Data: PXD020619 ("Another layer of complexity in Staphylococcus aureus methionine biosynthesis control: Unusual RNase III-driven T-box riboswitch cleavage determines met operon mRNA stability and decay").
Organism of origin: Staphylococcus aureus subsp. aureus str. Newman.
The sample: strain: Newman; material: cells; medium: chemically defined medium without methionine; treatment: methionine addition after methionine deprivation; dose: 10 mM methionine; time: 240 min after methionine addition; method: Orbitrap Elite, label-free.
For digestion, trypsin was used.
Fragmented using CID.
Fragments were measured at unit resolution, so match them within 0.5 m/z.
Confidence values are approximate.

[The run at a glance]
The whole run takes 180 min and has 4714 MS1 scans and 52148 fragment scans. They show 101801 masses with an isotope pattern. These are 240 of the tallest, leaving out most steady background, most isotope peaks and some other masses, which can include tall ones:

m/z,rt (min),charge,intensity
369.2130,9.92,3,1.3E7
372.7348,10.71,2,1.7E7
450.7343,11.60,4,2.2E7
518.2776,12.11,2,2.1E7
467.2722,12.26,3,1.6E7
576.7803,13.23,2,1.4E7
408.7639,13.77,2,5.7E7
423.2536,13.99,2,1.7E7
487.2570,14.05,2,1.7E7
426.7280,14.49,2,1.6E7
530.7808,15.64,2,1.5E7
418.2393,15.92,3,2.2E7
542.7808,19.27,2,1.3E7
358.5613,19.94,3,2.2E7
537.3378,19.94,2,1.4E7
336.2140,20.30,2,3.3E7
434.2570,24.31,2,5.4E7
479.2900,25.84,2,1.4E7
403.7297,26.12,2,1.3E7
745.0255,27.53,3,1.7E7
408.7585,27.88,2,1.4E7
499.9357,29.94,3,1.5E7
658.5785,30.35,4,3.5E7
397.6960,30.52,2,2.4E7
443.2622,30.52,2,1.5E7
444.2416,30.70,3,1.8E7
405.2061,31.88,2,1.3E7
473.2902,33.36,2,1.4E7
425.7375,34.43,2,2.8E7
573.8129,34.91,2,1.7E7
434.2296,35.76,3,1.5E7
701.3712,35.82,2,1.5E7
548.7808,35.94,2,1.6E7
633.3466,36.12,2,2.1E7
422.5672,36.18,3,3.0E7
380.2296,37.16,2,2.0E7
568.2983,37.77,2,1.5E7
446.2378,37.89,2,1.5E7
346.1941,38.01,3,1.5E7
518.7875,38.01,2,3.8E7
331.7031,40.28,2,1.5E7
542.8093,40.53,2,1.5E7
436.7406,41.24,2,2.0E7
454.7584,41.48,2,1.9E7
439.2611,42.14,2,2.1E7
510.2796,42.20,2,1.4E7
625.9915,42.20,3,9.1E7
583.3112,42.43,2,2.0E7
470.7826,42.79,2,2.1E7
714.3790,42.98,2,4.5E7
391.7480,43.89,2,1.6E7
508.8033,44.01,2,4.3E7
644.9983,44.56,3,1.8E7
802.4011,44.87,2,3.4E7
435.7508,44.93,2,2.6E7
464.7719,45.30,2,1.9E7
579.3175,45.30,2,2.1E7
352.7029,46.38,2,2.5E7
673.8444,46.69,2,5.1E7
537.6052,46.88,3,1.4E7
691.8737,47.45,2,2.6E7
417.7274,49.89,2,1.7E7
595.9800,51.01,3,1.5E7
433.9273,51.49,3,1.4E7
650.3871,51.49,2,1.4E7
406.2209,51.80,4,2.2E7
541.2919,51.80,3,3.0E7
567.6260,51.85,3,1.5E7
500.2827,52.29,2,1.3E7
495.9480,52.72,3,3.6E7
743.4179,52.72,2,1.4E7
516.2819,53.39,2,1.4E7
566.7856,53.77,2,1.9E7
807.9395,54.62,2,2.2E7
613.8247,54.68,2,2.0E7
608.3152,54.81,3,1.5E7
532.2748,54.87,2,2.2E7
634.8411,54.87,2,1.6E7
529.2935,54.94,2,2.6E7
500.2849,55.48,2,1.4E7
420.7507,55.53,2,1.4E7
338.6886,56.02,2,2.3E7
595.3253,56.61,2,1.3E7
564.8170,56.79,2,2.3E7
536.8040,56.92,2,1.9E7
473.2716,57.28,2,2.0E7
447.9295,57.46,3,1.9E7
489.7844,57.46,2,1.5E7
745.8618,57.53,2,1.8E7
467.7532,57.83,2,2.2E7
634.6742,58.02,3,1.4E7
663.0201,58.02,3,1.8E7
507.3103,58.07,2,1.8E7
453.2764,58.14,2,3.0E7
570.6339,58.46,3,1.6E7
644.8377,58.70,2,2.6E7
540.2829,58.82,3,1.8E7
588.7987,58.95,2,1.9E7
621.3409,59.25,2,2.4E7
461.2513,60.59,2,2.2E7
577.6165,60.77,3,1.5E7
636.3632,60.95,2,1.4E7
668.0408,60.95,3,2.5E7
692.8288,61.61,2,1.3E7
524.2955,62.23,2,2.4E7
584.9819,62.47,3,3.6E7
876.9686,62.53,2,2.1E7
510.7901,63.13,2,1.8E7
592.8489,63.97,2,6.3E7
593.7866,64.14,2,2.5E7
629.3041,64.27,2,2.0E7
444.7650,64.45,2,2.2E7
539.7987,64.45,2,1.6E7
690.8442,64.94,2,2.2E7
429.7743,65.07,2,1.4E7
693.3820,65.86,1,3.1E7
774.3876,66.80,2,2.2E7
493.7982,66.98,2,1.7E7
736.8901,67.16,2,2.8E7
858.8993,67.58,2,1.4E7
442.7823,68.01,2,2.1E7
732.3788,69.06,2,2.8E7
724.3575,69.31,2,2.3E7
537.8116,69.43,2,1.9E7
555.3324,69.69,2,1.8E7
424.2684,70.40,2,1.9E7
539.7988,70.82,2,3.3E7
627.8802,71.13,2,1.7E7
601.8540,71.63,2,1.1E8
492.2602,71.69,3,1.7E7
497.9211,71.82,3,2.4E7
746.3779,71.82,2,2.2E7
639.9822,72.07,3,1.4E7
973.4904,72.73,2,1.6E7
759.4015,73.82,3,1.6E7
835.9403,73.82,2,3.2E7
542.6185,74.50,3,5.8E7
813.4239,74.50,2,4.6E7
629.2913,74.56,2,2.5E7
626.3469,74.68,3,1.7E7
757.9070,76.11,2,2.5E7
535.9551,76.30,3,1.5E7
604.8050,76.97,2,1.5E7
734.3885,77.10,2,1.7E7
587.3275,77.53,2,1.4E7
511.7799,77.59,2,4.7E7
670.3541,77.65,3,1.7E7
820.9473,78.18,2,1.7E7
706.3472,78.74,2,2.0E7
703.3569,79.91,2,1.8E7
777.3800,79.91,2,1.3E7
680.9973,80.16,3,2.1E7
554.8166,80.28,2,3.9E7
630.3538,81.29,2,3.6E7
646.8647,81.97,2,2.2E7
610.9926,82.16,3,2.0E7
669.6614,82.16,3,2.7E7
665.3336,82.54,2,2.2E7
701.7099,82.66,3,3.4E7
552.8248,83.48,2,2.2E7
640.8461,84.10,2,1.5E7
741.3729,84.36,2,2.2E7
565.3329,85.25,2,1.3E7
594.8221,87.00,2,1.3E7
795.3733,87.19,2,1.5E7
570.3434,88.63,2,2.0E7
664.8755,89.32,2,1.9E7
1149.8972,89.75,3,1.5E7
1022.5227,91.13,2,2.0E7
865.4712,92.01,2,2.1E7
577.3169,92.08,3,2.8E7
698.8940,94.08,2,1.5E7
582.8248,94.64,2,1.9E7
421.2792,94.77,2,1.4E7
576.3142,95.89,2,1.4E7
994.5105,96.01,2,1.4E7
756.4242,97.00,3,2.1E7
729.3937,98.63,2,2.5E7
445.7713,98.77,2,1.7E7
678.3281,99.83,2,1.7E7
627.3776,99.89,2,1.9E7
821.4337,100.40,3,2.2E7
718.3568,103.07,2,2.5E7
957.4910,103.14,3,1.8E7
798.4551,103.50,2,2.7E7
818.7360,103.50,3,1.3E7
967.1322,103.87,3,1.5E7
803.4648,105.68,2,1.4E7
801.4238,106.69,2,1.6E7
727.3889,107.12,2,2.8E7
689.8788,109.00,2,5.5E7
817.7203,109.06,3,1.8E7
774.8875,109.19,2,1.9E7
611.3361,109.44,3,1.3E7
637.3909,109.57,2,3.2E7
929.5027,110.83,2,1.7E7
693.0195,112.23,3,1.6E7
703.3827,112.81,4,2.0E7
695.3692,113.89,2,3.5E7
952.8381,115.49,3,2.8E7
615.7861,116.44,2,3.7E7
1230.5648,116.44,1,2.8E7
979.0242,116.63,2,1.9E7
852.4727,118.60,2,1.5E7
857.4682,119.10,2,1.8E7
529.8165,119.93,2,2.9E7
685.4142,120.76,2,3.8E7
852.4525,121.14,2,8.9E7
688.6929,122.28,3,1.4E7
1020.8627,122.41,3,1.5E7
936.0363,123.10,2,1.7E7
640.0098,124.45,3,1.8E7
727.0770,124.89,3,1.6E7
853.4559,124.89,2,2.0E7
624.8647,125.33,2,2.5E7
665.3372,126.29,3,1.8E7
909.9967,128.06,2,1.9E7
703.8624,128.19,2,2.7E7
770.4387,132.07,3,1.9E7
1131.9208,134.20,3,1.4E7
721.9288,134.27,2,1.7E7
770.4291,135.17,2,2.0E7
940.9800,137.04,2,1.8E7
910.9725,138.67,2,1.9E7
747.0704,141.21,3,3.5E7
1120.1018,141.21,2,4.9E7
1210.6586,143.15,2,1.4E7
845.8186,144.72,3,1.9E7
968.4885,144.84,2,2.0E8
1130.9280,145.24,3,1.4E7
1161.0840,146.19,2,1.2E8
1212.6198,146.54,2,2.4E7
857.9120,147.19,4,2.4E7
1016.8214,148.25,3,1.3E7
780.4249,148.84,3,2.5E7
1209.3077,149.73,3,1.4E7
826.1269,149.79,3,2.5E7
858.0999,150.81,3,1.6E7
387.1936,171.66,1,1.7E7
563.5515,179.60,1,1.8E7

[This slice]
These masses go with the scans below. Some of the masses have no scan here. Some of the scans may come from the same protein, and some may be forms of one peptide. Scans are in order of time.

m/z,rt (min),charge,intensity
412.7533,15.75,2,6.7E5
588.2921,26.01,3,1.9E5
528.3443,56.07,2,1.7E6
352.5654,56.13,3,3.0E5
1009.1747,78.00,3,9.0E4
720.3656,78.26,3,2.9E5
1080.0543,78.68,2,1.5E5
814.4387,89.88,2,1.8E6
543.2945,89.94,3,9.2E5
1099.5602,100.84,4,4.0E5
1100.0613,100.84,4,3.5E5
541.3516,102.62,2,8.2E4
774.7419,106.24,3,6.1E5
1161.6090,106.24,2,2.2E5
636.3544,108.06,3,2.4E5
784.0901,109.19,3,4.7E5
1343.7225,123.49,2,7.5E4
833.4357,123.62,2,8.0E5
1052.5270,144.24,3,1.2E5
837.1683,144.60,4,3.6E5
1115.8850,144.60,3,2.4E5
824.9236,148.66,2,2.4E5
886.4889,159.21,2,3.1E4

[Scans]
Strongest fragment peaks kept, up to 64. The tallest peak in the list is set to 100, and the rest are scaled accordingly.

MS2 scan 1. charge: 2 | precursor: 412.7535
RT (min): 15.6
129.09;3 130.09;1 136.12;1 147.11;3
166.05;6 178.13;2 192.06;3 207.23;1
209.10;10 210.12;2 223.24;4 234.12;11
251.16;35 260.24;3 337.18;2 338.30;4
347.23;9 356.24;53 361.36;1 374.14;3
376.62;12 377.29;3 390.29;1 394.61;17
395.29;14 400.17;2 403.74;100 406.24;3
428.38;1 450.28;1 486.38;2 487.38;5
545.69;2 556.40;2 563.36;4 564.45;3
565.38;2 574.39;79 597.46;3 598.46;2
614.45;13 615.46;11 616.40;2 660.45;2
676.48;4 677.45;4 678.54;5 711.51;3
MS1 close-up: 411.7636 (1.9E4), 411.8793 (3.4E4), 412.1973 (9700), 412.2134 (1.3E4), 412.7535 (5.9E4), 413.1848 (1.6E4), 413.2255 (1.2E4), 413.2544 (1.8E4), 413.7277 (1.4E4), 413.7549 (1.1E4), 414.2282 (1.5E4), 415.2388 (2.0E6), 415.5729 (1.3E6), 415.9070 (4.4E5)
First choice: IHSINIK
Certainty: almost certain, 99%
Alternative assignments: n/a
Source protein: Uncharacterized protein (NWMN_0632, A0A0H3K7D8)
Fragment annotation: 129.09 [y1-H2O], 147.11 [y1], 223.24 [a2], 251.16 [b2], 260.24 [y2], 338.30 [b3], 347.23 [y6-H2O^2], 356.24 [y3-H2O or y6^2], 374.14 [y3], 403.74 [precursor-H2O^2], 487.38 [y4], 574.39 [y5], 678.54 [b6], 711.51 [y6]

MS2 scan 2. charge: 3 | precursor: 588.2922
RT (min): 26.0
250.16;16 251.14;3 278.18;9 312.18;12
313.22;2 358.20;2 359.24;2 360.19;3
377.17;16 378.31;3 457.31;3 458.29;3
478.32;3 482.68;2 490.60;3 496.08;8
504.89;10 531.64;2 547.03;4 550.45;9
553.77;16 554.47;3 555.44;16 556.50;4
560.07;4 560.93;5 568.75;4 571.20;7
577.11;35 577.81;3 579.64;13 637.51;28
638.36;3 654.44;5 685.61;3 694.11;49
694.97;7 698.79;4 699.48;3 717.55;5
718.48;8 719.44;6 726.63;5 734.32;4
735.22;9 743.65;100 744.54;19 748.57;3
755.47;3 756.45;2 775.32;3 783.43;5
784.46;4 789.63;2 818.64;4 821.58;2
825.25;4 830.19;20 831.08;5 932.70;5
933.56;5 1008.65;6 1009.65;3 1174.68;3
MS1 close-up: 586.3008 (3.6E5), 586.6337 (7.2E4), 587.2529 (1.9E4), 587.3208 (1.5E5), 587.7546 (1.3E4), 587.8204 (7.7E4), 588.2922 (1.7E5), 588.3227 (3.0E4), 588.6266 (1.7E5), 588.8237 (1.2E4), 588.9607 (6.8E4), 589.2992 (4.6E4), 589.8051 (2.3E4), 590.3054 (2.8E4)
First choice: NYVLHQPQEVQDHR
Certainty: almost certain, 99%
Alternative assignments: n/a
Source protein: TPR domain protein (NWMN_0731, A0A0H3K6S9)
Fragment annotation: 250.16 [a2], 278.18 [b2], 312.18 [y2], 359.24 [b3-H2O], 360.19 [b3-NH3], 377.17 [b3], 496.08 [y12^3 or y8-H2O^2], 504.89 [y8^2], 550.45 [y13^3], 555.44 [y4 or b9^2], 637.51 [y10^2], 654.44 [y5], 694.11 [y11^2], 726.63 [b12^2], 743.65 [y12^2], 755.47 [b6], 783.43 [y6], 1008.65 [y8], 1009.65 [y8 13C]

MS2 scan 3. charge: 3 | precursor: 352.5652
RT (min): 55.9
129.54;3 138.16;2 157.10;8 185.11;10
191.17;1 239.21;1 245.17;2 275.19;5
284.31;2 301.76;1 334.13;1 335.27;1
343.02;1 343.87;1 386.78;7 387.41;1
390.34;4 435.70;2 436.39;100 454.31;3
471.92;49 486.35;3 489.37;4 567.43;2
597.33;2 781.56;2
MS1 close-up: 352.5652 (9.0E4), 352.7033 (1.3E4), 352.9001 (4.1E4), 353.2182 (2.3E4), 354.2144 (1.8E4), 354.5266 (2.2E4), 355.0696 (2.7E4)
First choice: LAVGLLVDKK
Certainty: almost certain, 99%
Alternative assignments: n/a
Source protein: Uncharacterized protein (NWMN_0632, A0A0H3K7D8)
Fragment annotation: 138.16 [y2^2], 157.10 [a2], 185.11 [b2], 386.78 [y7^2], 390.34 [y3], 436.39 [y8^2], 454.31 [b5], 471.92 [y9^2], 489.37 [y4], 567.43 [b6], 781.56 [b8]

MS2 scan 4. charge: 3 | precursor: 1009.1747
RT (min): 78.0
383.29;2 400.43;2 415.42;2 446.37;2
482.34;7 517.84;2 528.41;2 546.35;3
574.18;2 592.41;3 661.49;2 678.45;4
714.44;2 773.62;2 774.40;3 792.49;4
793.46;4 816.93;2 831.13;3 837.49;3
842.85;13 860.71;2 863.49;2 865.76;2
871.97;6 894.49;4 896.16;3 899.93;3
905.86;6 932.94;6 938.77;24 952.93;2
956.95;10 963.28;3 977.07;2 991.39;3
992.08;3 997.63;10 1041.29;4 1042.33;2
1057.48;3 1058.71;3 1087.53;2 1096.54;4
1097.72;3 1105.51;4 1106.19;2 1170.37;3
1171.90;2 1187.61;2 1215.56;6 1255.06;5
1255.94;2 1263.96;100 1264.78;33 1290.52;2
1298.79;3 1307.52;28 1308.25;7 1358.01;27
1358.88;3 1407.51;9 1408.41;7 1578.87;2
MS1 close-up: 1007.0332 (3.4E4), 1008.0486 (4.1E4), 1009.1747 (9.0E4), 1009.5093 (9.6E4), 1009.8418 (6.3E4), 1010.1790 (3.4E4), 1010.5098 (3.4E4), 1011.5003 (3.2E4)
First choice: LVVTSPGYQSFNTPHQVLYTGNSGTTTR
Certainty: highly likely, 90%
Alternative assignments: n/a
Source protein: 3-phosphoshikimate 1-carboxyvinyltransferase (aroA, A6QH15)
Fragment annotation: 482.34 [b5-H2O], 842.85 [y23^3], 894.49 [y9], 938.77 [y26^3], 997.63 [y18^2], 1041.29 [y19^2], 1057.48 [y10], 1263.96 [y23^2], 1307.52 [y24^2], 1358.01 [y25^2], 1407.51 [y26^2]

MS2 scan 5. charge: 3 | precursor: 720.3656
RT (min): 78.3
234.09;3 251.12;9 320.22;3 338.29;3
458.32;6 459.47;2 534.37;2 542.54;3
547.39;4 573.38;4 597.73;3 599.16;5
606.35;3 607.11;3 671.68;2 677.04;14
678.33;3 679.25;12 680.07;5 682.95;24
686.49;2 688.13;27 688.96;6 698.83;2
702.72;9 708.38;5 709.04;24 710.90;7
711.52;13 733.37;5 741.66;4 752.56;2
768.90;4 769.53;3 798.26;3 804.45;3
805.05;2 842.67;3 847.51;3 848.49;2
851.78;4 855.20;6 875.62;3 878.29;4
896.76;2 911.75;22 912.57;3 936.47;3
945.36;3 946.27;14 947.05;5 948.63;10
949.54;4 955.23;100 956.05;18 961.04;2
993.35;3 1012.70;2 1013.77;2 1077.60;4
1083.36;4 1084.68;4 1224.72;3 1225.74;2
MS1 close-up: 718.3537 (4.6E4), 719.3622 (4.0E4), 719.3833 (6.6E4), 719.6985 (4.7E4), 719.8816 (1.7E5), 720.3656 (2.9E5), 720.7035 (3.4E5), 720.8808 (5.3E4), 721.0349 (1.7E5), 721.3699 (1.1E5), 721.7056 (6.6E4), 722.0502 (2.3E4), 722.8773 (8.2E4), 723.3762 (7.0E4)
Against scan 1, the neutral mass is about 1334.58 Da heavier. The peaks in common include scan 1's b2, b3 and b6.
First choice: IHSINIKEFETNC[+57.0215]DGILR
Certainty: almost certain, 99%
Alternative assignments: n/a
Source protein: Uncharacterized protein (NWMN_0632, A0A0H3K7D8)
Fragment annotation: 251.12 [b2], 320.22 [b3-H2O], 338.29 [b3], 458.32 [y4], 459.47 [y4 13C], 547.39 [b5-H2O], 573.38 [y5], 606.35 [b10^2], 678.33 [b6], 682.95 [y17^3], 733.37 [y6], 847.51 [y7], 911.75 [y15^2], 936.47 [b16^2], 946.27 [y16-H2O^2], 948.63 [y8], 949.54 [y8 13C], 955.23 [y16^2], 1077.60 [y9], 1224.72 [y10], 1225.74 [y10 13C]

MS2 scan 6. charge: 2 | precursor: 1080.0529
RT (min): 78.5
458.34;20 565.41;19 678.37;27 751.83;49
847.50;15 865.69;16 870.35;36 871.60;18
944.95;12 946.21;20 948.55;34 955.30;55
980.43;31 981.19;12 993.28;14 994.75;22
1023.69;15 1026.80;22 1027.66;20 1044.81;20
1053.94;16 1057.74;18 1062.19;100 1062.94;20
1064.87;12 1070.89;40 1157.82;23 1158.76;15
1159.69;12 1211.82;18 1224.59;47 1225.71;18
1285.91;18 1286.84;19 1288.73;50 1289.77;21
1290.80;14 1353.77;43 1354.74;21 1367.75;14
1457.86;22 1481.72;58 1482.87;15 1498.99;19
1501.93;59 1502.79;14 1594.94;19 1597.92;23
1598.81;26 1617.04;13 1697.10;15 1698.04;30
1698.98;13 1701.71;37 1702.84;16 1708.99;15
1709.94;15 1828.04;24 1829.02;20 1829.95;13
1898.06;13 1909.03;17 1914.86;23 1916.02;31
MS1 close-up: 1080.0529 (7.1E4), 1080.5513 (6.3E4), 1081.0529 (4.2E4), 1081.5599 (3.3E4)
Same neutral mass as scan 5, at another charge and at about the same time. Recurring here: scan 5's b6, y4, y7, y8, y10 and y16^2.
First choice: IHSINIKEFETNC[+57.0215]DGILR
Certainty: almost certain, 99%
Alternative assignments: n/a
Source protein: Uncharacterized protein (NWMN_0632, A0A0H3K7D8)
Fragment annotation: 458.34 [y4], 565.41 [b5], 678.37 [b6], 847.50 [y7], 948.55 [y8], 955.30 [y16^2], 993.28 [b17^2], 1023.69 [y17^2], 1070.89 [precursor-H2O^2], 1211.82 [b10], 1224.59 [y10], 1225.71 [y10 13C], 1353.77 [y11], 1354.74 [y11 13C], 1481.72 [y12], 1482.87 [y12 13C], 1594.94 [y13], 1701.71 [b14], 1702.84 [b14 13C], 1708.99 [y14], 1709.94 [y14 13C], 1909.03 [y16]

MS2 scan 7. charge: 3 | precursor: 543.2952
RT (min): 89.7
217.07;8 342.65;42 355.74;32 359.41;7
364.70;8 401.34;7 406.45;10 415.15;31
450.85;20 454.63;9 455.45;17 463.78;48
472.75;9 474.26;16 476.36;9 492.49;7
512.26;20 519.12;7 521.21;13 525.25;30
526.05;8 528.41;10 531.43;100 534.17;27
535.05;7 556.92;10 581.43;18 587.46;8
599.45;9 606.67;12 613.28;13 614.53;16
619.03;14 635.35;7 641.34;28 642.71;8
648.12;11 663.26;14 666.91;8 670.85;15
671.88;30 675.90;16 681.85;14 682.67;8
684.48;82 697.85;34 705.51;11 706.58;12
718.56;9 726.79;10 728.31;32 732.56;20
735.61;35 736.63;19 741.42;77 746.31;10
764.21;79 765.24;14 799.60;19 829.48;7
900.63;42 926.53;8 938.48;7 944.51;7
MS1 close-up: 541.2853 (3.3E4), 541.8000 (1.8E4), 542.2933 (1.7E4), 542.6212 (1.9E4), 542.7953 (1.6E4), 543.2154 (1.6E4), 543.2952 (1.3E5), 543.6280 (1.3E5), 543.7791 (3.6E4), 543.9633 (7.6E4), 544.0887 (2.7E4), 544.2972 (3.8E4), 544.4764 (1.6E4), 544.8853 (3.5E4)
First choice: HIFNSETDPITLIK
Certainty: almost certain, 99%
Alternative assignments: n/a
Source protein: Uncharacterized protein (NWMN_0632, A0A0H3K7D8)
Fragment annotation: 342.65 [y6^2], 364.70 [b6^2], 415.15 [b7^2], 450.85 [y8^2], 463.78 [b8-H2O^2], 472.75 [b8^2], 474.26 [y4], 512.26 [b4], 521.21 [b9^2], 587.46 [y5], 599.45 [b5], 684.48 [y6], 728.31 [b6], 732.56 [b13-H2O^2], 741.42 [b13^2], 746.31 [y13^2], 799.60 [y7], 829.48 [b7], 900.63 [y8], 944.51 [b8]

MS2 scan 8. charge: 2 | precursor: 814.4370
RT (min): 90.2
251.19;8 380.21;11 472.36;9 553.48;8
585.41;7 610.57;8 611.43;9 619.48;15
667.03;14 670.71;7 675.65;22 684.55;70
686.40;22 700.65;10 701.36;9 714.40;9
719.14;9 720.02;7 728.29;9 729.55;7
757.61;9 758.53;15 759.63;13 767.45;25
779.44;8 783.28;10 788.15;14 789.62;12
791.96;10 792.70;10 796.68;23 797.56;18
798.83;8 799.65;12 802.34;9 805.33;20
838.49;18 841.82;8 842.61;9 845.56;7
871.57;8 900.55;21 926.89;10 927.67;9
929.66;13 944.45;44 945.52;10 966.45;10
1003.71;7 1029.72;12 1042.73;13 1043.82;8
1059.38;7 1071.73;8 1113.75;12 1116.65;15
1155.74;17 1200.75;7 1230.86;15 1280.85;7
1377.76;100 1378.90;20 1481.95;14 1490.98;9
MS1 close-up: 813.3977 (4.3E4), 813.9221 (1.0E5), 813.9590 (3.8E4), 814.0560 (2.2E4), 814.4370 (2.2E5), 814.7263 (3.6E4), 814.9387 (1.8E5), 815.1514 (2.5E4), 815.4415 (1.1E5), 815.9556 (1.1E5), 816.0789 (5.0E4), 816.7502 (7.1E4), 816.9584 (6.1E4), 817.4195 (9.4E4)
Same neutral mass as scan 7, at another charge and at about the same time. Recurring here: that scan's b6, b8, y6, y7 and y8.
First choice: HIFNSETDPITLIK
Certainty: almost certain, 99%
Alternative assignments: n/a
Source protein: Uncharacterized protein (NWMN_0632, A0A0H3K7D8)
Fragment annotation: 251.19 [b2], 380.21 [b3-H2O], 684.55 [y6], 728.29 [b6], 799.65 [y7], 805.33 [precursor-H2O^2], 900.55 [y8], 944.45 [b8], 945.52 [b8 13C], 1029.72 [y9], 1116.65 [y10], 1377.76 [y12], 1378.90 [y12 13C], 1481.95 [b13], 1490.98 [y13]

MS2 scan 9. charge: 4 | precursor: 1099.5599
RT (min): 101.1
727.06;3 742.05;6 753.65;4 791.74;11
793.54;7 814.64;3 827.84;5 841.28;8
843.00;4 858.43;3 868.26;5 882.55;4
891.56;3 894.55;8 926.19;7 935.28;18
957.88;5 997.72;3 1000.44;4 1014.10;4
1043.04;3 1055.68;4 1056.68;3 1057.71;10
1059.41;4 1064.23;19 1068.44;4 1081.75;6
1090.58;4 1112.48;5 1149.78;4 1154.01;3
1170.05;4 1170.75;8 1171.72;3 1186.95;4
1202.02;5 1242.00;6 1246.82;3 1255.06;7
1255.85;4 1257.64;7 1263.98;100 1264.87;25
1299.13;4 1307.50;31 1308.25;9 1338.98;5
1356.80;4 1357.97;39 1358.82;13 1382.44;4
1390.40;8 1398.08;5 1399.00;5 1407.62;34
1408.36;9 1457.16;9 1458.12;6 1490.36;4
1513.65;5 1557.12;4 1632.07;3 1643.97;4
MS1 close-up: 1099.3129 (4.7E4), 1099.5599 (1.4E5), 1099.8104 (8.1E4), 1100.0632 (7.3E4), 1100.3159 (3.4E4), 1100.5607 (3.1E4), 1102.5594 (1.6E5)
Against scan 4, this peptide measures about 1369.71 Da heavier. Shared peaks include scan 4's y9, y10, y23^2, y25^2 and y26^2.
First choice: LLGVEIKEDDEKLVVTSPGYQSFN[+0.9840]TPHQVLYTGNSGTTTR
Certainty: about even, 50%
Alternative assignments: LLGVEIKEDDEKLVVTSPGYQ[+0.9840]SFNTPHQVLYTGNSGTTTR (less likely, 15%); LLGVEIKEDDEKLVVTSPGYQSFNTPHQ[+0.9840]VLYTGNSGTTTR (less likely, 10%); LLGVEIKEDDEKLVVTSPGYQSFNTPHQVLYTGNSGTTTR at M+1 (less likely, 10%)
The extra dalton could be deamidation or an isotope peak.
Source protein: 3-phosphoshikimate 1-carboxyvinyltransferase (aroA, A6QH15)
Fragment annotation for the leading candidate: 742.05 [b13^2], 753.65 [b7], 791.74 [b14^2], 793.54 [y8], 841.28 [b15^2], 894.55 [y9], 935.28 [b17^2], 997.72 [b9], 1057.71 [y10], 1170.75 [y11], 1171.72 [y11 13C], 1263.98 [y23^2], 1357.97 [y25^2], 1407.62 [y26^2], 1457.16 [y27^2], 1632.07 [y15]

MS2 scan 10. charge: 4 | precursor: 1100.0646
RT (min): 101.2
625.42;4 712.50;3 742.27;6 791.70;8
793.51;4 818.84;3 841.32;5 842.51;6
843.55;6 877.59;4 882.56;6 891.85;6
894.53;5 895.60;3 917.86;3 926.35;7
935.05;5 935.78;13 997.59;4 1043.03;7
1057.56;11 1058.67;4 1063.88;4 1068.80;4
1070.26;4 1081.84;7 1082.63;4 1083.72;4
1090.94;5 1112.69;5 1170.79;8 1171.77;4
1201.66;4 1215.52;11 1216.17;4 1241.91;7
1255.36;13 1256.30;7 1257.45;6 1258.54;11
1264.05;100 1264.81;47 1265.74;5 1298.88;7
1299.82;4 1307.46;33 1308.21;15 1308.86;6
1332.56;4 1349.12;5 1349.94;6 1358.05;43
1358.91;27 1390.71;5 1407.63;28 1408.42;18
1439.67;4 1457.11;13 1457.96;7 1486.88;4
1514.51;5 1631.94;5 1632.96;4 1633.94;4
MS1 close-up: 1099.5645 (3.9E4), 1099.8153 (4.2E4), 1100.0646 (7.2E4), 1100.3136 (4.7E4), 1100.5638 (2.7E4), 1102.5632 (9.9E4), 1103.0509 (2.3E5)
First choice: LLGVEIKEDDEKLVVTSPGYQSFN[+0.9840]TPHQVLYTGNSGTTTR at M+2
Certainty: about even, 40%
Alternative assignments: LLGVEIKEDDEKLVVTSPGYQ[+0.9840]SFNTPHQVLYTGNSGTTTR at M+2 (less likely, 25%); LLGVEIKEDDEKLVVTSPGYQSFNTPHQVLYTGNSGTTTR at M+3 (less likely, 10%); LLGVEIKEDDEKLVVTSPGYQSFNTPHQ[+0.9840]VLYTGNSGTTTR at M+2 (less likely, 10%)
The extra dalton could be deamidation or an isotope peak.
Source protein: 3-phosphoshikimate 1-carboxyvinyltransferase (aroA, A6QH15)
Fragment annotation for the leading candidate: 625.42 [b6], 791.70 [b14^2], 793.51 [y8], 877.59 [y9-NH3], 894.53 [y9], 895.60 [y9 13C], 997.59 [b9], 1057.56 [y10], 1058.67 [y10 13C], 1112.69 [b10], 1170.79 [y11], 1171.77 [y11 13C], 1241.91 [b11], 1255.36 [y23-H2O^2], 1264.05 [y23^2], 1358.05 [y25^2], 1407.63 [y26^2], 1457.11 [y27^2], 1631.94 [y15], 1632.96 [y15 13C]

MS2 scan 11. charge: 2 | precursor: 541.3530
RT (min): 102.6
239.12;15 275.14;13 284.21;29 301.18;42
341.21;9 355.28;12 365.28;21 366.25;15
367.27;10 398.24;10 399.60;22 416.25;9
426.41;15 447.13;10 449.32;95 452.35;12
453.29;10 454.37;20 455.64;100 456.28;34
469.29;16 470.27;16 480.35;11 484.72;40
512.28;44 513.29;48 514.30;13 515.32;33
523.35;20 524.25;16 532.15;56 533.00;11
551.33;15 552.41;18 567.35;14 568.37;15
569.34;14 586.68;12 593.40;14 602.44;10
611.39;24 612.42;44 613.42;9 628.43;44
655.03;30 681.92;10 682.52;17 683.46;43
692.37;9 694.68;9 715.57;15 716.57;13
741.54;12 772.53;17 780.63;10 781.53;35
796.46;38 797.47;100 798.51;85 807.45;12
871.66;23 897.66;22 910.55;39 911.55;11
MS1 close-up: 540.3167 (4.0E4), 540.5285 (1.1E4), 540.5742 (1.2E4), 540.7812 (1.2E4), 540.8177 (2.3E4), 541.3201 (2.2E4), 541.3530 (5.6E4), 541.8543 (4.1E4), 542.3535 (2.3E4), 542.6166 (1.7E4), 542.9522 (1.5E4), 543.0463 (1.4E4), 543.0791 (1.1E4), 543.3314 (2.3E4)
First choice: no reliable match

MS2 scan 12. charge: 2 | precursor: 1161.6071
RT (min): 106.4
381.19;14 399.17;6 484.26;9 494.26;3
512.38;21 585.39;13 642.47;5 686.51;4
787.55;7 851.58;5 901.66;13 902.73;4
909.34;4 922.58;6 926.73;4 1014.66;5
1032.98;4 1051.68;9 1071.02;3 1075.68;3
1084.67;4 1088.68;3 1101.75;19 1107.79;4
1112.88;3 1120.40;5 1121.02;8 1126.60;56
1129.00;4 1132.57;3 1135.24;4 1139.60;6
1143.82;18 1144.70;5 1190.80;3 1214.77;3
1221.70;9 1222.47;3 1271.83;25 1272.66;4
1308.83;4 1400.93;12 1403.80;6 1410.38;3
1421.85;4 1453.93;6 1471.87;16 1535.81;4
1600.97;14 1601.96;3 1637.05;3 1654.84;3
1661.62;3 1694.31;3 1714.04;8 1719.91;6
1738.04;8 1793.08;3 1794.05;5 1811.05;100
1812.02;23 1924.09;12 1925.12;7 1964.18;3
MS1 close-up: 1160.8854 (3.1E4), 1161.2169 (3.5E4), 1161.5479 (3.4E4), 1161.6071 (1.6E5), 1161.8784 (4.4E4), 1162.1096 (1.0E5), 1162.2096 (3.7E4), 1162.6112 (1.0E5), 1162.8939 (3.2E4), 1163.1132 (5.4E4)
First choice: HFNIPIEAEGLSINTTPEAIR
Certainty: almost certain, 99%
Alternative assignments: n/a
Source protein: 3-phosphoshikimate 1-carboxyvinyltransferase (aroA, A6QH15)
Fragment annotation: 381.19 [b3-H2O], 399.17 [b3], 484.26 [a4], 494.26 [b4-H2O], 512.38 [b4], 585.39 [y5], 686.51 [y6], 787.55 [y7], 851.58 [b7], 901.66 [y8], 902.73 [y8 13C], 922.58 [b8], 1014.66 [y9], 1051.68 [b9], 1084.67 [y10-NH3], 1101.75 [y10], 1214.77 [y11], 1221.70 [b11], 1271.83 [y12], 1272.66 [y12 13C], 1308.83 [b12], 1400.93 [y13], 1403.80 [b13-H2O], 1421.85 [b13], 1453.93 [y14-H2O], 1471.87 [y14], 1535.81 [b14], 1600.97 [y15], 1601.96 [y15 13C], 1637.05 [b15], 1714.04 [y16], 1719.91 [b16-H2O], 1738.04 [b16], 1793.08 [y17-H2O], 1794.05 [y17-NH3], 1811.05 [y17], 1812.02 [y17 13C], 1924.09 [y18], 1925.12 [y18 13C], 1964.18 [b18]

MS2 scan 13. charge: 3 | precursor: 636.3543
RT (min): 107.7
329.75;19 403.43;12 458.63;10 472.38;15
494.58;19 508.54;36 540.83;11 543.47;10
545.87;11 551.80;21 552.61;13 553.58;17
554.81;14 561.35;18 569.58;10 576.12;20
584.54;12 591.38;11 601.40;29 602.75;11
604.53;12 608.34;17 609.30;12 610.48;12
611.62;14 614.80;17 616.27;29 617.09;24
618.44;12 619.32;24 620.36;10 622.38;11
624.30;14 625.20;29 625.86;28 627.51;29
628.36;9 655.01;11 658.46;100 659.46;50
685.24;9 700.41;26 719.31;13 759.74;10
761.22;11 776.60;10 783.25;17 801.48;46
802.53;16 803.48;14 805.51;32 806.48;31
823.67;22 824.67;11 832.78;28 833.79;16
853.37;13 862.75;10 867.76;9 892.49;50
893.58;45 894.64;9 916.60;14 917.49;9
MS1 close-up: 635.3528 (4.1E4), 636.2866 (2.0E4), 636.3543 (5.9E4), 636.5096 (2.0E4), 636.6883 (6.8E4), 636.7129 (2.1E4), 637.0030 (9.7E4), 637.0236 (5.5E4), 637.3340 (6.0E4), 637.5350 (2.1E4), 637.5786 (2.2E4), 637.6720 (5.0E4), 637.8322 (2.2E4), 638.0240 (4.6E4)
First choice: IKQFDAVNVSFPGFLPK
Certainty: almost certain, 99%
Alternative assignments: n/a
Source protein: 3-phosphoshikimate 1-carboxyvinyltransferase (aroA, A6QH15)
Fragment annotation: 508.54 [b9^2], 551.80 [b10^2], 553.58 [y10^2], 561.35 [y5], 658.46 [y6], 659.46 [y6 13C], 805.51 [y7], 892.49 [y8], 916.60 [b8], 917.49 [b8 13C]

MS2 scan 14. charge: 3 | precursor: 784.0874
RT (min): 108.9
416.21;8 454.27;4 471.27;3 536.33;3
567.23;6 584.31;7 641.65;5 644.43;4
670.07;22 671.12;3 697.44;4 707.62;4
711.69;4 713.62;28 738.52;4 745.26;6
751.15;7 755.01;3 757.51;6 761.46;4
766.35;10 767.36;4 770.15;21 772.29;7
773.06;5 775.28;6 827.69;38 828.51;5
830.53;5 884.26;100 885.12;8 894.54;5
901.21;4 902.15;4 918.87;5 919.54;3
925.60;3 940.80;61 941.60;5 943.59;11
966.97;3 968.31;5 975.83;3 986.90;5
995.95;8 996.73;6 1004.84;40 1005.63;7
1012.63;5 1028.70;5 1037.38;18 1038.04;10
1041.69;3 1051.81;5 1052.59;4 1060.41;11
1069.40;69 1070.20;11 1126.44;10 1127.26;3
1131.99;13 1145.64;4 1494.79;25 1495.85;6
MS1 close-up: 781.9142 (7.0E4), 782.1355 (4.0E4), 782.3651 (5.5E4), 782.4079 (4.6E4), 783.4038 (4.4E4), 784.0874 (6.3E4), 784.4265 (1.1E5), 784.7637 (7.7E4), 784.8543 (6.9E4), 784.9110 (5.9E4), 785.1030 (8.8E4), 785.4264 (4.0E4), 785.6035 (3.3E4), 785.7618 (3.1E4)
First choice: VNEQIIDISGPLKGEIEVPGDK
Certainty: almost certain, 99%
Alternative assignments: n/a
Source protein: 3-phosphoshikimate 1-carboxyvinyltransferase (aroA, A6QH15)
Fragment annotation: 416.21 [y4], 471.27 [b4], 536.33 [y10^2], 567.23 [b5-NH3], 641.65 [y12^2], 644.43 [y6], 670.07 [y13^2], 697.44 [b6], 713.62 [y14^2], 757.51 [y7], 770.15 [y15^2], 827.69 [y16^2], 884.26 [y17^2], 940.80 [y18^2], 943.59 [y9], 968.31 [b18^2], 1004.84 [y19^2], 1012.63 [b9], 1060.41 [y20-H2O^2 or y20-NH3^2], 1069.40 [y20^2 or b10], 1126.44 [y21^2]

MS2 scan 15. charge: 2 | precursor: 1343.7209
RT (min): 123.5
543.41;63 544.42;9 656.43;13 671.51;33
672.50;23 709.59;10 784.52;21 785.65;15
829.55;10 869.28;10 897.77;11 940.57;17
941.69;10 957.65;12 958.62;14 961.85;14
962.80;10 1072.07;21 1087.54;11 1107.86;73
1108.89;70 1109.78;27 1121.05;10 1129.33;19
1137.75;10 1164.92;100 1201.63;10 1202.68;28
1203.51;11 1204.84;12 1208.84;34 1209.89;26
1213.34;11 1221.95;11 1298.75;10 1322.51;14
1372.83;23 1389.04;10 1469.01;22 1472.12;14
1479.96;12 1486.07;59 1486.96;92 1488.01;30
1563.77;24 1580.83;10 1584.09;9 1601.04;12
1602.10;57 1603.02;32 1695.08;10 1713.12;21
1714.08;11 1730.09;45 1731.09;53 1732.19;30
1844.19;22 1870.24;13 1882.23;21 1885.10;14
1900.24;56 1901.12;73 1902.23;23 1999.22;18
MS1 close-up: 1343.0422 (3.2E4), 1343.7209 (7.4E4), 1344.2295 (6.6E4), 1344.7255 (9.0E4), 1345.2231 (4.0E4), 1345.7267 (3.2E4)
First choice: LMDANIEGIEDNYTPLIIKPSVIK
Certainty: almost certain, 99%
Alternative assignments: n/a
Source protein: 3-phosphoshikimate 1-carboxyvinyltransferase (aroA, A6QH15)
Fragment annotation: 543.41 [y5], 544.42 [y5 13C], 671.51 [y6], 784.52 [y7], 897.77 [y8], 940.57 [b9-NH3], 941.69 [b9-NH3 13C], 957.65 [b9], 1107.86 [y10], 1201.63 [b11], 1208.84 [y11], 1209.89 [y11 13C], 1221.95 [y22^2], 1298.75 [b12-NH3], 1469.01 [y13-NH3], 1486.07 [y13], 1584.09 [y14-NH3], 1601.04 [y14], 1713.12 [y15-NH3], 1714.08 [y15-NH3 13C], 1730.09 [y15], 1731.09 [y15 13C], 1882.23 [y17-H2O], 1885.10 [b17-H2O], 1900.24 [y17], 1901.12 [y17 13C]

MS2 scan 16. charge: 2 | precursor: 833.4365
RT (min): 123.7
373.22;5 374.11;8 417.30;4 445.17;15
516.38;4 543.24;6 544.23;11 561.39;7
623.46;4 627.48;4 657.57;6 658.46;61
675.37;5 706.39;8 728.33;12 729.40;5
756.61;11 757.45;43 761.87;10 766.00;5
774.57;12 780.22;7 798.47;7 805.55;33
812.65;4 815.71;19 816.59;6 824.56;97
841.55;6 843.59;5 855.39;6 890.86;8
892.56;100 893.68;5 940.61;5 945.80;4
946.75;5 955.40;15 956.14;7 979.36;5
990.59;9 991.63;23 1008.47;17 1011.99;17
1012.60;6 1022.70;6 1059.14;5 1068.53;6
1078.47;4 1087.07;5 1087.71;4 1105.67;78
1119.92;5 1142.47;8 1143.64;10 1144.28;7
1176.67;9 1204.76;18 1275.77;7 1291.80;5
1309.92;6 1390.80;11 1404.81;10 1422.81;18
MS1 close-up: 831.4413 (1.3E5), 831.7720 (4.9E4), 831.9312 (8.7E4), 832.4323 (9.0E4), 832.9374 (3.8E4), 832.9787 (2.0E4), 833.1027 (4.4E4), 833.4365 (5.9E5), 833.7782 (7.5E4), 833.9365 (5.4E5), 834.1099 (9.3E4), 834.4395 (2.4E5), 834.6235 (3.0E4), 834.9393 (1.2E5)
Against scan 13, the neutral mass is about 241.18 Da lighter. The peaks in common include scan 13's y6, y7 and y8. Moved by the same mass: that scan's b8 to 675.37 (b6 here).
First choice: QFDAVNVSFPGFLPK
Certainty: almost certain, 99%
Alternative assignments: n/a
Source protein: 3-phosphoshikimate 1-carboxyvinyltransferase (aroA, A6QH15)
Fragment annotation: 373.22 [b3-H2O], 374.11 [b3-NH3], 445.17 [b4-NH3], 543.24 [b5-H2O], 544.23 [b5-NH3], 658.46 [y6], 675.37 [b6], 757.45 [b7-NH3], 774.57 [b7], 805.55 [y7], 824.56 [precursor-H2O^2], 843.59 [b8-H2O], 892.56 [y8], 893.68 [y8 13C], 990.59 [b9-H2O], 991.63 [y9], 1008.47 [b9], 1105.67 [y10], 1204.76 [y11], 1275.77 [y12], 1291.80 [b12-H2O], 1390.80 [y13], 1404.81 [b13-H2O], 1422.81 [b13]

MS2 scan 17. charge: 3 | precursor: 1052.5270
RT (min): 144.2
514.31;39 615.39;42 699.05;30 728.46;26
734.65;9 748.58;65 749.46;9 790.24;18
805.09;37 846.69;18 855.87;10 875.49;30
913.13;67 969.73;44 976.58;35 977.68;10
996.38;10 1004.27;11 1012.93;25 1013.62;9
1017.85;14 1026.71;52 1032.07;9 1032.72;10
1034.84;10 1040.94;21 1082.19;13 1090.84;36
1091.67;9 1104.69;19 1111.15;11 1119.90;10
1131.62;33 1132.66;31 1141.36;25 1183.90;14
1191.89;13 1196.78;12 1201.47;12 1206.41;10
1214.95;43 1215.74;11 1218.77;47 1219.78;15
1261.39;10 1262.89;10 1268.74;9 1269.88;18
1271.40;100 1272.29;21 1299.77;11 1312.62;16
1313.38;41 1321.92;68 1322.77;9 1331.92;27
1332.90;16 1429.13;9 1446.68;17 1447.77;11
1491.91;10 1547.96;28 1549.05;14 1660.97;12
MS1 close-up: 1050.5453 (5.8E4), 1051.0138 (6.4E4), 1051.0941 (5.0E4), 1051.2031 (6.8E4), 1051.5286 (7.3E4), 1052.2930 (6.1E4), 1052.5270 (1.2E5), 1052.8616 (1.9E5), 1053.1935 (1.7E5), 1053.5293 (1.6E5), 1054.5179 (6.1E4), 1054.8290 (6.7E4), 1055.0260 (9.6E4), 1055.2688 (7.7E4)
First choice: TYESHGDELVHQVITDLNQTFITPIER
Certainty: almost certain, 99%
Alternative assignments: n/a
Source protein: Uncharacterized protein (NWMN_0632, A0A0H3K7D8)
Fragment annotation: 514.31 [y4], 615.39 [y5], 699.05 [b12^2], 728.46 [y6], 748.58 [b13^2], 790.24 [b7], 805.09 [b14^2], 855.87 [b15^2], 875.49 [y7], 913.13 [b16^2], 969.73 [b17^2], 976.58 [y8], 977.68 [y8 13C], 1026.71 [b18^2], 1090.84 [b19^2], 1104.69 [y9], 1131.62 [b10], 1141.36 [b20^2], 1183.90 [y20^2], 1214.95 [b21^2], 1218.77 [y10], 1219.78 [y10 13C], 1268.74 [b11], 1269.88 [y22^2], 1271.40 [b22^2], 1321.92 [b23^2], 1331.92 [y11], 1332.90 [y11 13C], 1446.68 [y12 or y25^2], 1547.96 [y13], 1549.05 [y13 13C], 1660.97 [y14]

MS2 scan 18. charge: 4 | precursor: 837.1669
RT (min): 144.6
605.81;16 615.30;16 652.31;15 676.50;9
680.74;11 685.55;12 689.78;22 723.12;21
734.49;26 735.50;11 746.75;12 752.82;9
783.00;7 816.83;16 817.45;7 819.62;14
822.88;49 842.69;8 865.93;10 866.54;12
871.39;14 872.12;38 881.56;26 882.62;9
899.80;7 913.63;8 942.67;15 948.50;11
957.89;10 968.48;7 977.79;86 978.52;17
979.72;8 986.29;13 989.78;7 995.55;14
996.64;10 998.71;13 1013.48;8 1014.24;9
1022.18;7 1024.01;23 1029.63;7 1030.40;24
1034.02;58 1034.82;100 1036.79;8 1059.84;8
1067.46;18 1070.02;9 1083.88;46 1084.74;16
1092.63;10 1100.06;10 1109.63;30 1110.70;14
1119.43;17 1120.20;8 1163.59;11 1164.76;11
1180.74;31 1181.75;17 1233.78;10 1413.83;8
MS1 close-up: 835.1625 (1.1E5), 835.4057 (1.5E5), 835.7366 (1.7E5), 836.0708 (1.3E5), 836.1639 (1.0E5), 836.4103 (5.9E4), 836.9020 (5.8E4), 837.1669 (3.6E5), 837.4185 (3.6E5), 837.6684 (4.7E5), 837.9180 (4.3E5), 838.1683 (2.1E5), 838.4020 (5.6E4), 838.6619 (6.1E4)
First choice: IKDIYESMEEIADKC[+57.0215]QIVANNFETIIMK
Certainty: almost certain, 99%
Alternative assignments: n/a
Source protein: Uncharacterized protein (NWMN_0632, A0A0H3K7D8)
Fragment annotation: 676.50 [b11^2], 734.49 [y6], 735.50 [y6 13C], 746.75 [y19^3 or b19^3], 822.88 [b21^3], 881.56 [y7], 882.62 [y7 13C], 913.63 [b15^2], 968.48 [b16-H2O^2], 977.79 [b16^2], 978.52 [y8-NH3], 995.55 [y8], 996.64 [y8 13C], 1034.02 [b17^2], 1083.88 [b18^2], 1092.63 [y9-NH3 or b9-NH3], 1109.63 [y9 or b9], 1119.43 [y19^2 or b19^2], 1180.74 [y10], 1181.75 [y10 13C]

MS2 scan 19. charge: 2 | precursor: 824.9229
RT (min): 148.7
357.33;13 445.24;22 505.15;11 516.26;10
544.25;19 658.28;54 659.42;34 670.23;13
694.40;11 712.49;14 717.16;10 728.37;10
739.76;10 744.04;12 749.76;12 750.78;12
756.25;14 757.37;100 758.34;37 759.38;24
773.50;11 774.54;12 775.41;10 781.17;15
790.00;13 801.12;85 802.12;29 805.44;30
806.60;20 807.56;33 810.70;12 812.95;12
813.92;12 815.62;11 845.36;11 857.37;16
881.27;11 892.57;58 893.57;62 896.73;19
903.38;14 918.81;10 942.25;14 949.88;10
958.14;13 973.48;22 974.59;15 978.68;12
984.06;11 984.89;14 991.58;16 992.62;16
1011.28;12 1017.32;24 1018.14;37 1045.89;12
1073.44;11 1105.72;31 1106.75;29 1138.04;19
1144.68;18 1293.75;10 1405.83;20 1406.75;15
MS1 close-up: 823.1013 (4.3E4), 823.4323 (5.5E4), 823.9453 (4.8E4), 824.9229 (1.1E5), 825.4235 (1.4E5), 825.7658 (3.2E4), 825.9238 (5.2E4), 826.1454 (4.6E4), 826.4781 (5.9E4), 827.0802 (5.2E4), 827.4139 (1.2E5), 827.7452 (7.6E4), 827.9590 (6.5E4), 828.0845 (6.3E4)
Relative to scan 16, the neutral mass is about 17.03 Da lighter. Recurring here: scan 16's y7, y8, y9 and y10. Shifted by that mass: scan 16's b6 to 658.28, b7 to 757.37, b13 to 1405.83.
First choice: [-17.0265]-QFDAVNVSFPGFLPK
Certainty: almost certain, 99%
Alternative assignments: n/a
Source protein: 3-phosphoshikimate 1-carboxyvinyltransferase (aroA, A6QH15)
Fragment annotation: 357.33 [y3], 445.24 [b4], 516.26 [a5], 544.25 [b5], 658.28 [b6], 757.37 [b7], 758.34 [b7 13C], 805.44 [y7], 892.57 [y8], 973.48 [b9-H2O], 991.58 [y9], 1105.72 [y10], 1405.83 [b13], 1406.75 [b13 13C]

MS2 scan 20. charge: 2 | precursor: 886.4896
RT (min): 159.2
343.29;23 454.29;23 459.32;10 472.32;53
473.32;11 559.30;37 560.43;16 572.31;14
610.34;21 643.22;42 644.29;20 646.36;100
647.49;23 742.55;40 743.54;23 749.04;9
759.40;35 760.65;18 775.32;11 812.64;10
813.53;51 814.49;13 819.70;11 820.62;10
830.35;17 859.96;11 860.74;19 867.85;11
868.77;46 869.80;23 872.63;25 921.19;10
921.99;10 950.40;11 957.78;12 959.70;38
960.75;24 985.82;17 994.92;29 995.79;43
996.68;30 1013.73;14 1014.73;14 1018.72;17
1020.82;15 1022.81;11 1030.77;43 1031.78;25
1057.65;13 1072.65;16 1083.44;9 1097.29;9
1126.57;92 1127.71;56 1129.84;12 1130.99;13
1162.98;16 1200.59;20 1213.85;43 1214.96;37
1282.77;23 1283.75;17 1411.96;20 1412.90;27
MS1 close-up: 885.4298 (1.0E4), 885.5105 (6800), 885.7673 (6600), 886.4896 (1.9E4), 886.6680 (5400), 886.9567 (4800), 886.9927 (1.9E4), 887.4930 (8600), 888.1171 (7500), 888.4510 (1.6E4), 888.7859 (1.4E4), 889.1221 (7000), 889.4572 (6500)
First choice: [+26.0157]-IGMMLAVASLLSSEPVK
Certainty: highly likely, 85%
Alternative assignments: another sequence or form (less likely, 15%)
Source protein: 3-phosphoshikimate 1-carboxyvinyltransferase (aroA, A6QH15)
Fragment annotation: 343.29 [y3], 454.29 [y4-H2O], 459.32 [b4], 472.32 [y4], 473.32 [y4 13C], 559.30 [y5], 560.43 [y5 13C], 572.31 [b5], 643.22 [b6], 644.29 [b6 13C], 646.36 [y6], 647.49 [y6 13C], 742.55 [b7], 743.54 [b7 13C], 759.40 [y7], 813.53 [b8], 814.49 [b8 13C], 872.63 [y8], 959.70 [y9], 960.75 [y9 13C], 1013.73 [b10], 1030.77 [y10], 1031.78 [y10 13C], 1126.57 [b11], 1127.71 [b11 13C], 1129.84 [y11], 1200.59 [y12], 1213.85 [b12], 1214.96 [b12 13C], 1282.77 [b13-H2O], 1283.75 [b13-H2O 13C]

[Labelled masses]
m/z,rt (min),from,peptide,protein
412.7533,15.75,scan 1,IHSINIK,Uncharacterized protein (A0A0H3K7D8)
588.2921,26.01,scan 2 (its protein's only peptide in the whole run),NYVLHQPQEVQDHR,TPR domain protein (A0A0H3K6S9) (rests on one peptide)
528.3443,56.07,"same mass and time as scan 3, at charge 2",LAVGLLVDKK,Uncharacterized protein (A0A0H3K7D8)
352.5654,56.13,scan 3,LAVGLLVDKK,Uncharacterized protein (A0A0H3K7D8)
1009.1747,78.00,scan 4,LVVTSPGYQSFNTPHQVLYTGNSGTTTR,aroA
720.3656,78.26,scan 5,IHSINIKEFETNC[+57.0215]DGILR,Uncharacterized protein (A0A0H3K7D8)
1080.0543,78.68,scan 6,IHSINIKEFETNC[+57.0215]DGILR,Uncharacterized protein (A0A0H3K7D8)
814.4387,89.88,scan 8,HIFNSETDPITLIK,Uncharacterized protein (A0A0H3K7D8)
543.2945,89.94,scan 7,HIFNSETDPITLIK,Uncharacterized protein (A0A0H3K7D8)
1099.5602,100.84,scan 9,LLGVEIKEDDEKLVVTSPGYQSFN[+0.9840]TPHQVLYTGNSGTTTR (uncertain),aroA
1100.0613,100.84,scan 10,LLGVEIKEDDEKLVVTSPGYQSFN[+0.9840]TPHQVLYTGNSGTTTR at M+2 (uncertain),aroA
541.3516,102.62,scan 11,unknown,-
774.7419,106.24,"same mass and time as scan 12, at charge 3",HFNIPIEAEGLSINTTPEAIR,aroA
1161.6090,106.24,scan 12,HFNIPIEAEGLSINTTPEAIR,aroA
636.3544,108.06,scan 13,IKQFDAVNVSFPGFLPK,aroA
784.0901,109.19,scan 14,VNEQIIDISGPLKGEIEVPGDK,aroA
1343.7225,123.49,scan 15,LMDANIEGIEDNYTPLIIKPSVIK,aroA
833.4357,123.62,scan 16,QFDAVNVSFPGFLPK,aroA
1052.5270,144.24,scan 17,TYESHGDELVHQVITDLNQTFITPIER,Uncharacterized protein (A0A0H3K7D8)
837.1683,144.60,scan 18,IKDIYESMEEIADKC[+57.0215]QIVANNFETIIMK,Uncharacterized protein (A0A0H3K7D8)
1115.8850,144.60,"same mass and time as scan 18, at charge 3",IKDIYESMEEIADKC[+57.0215]QIVANNFETIIMK,Uncharacterized protein (A0A0H3K7D8)
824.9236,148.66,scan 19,[-17.0265]-QFDAVNVSFPGFLPK,aroA
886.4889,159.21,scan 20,[+26.0157]-IGMMLAVASLLSSEPVK,aroA

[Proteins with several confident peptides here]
- Scans 1, 3, 5, 6, 7, 8, 17 and 18: 6 peptides of Uncharacterized protein (NWMN_0632, A0A0H3K7D8). These scans cover residues 47-73, 125-134, 140-157 and 162-203 of its 205 residues.
- Scans 4, 9, 10, 12, 13, 14, 15, 16, 19 and 20: 8 peptides of 3-phosphoshikimate 1-carboxyvinyltransferase (aroA, A6QH15). These scans cover residues 2-23, 60-99, 134-157, 203-223 and 391-424 of its 432 residues.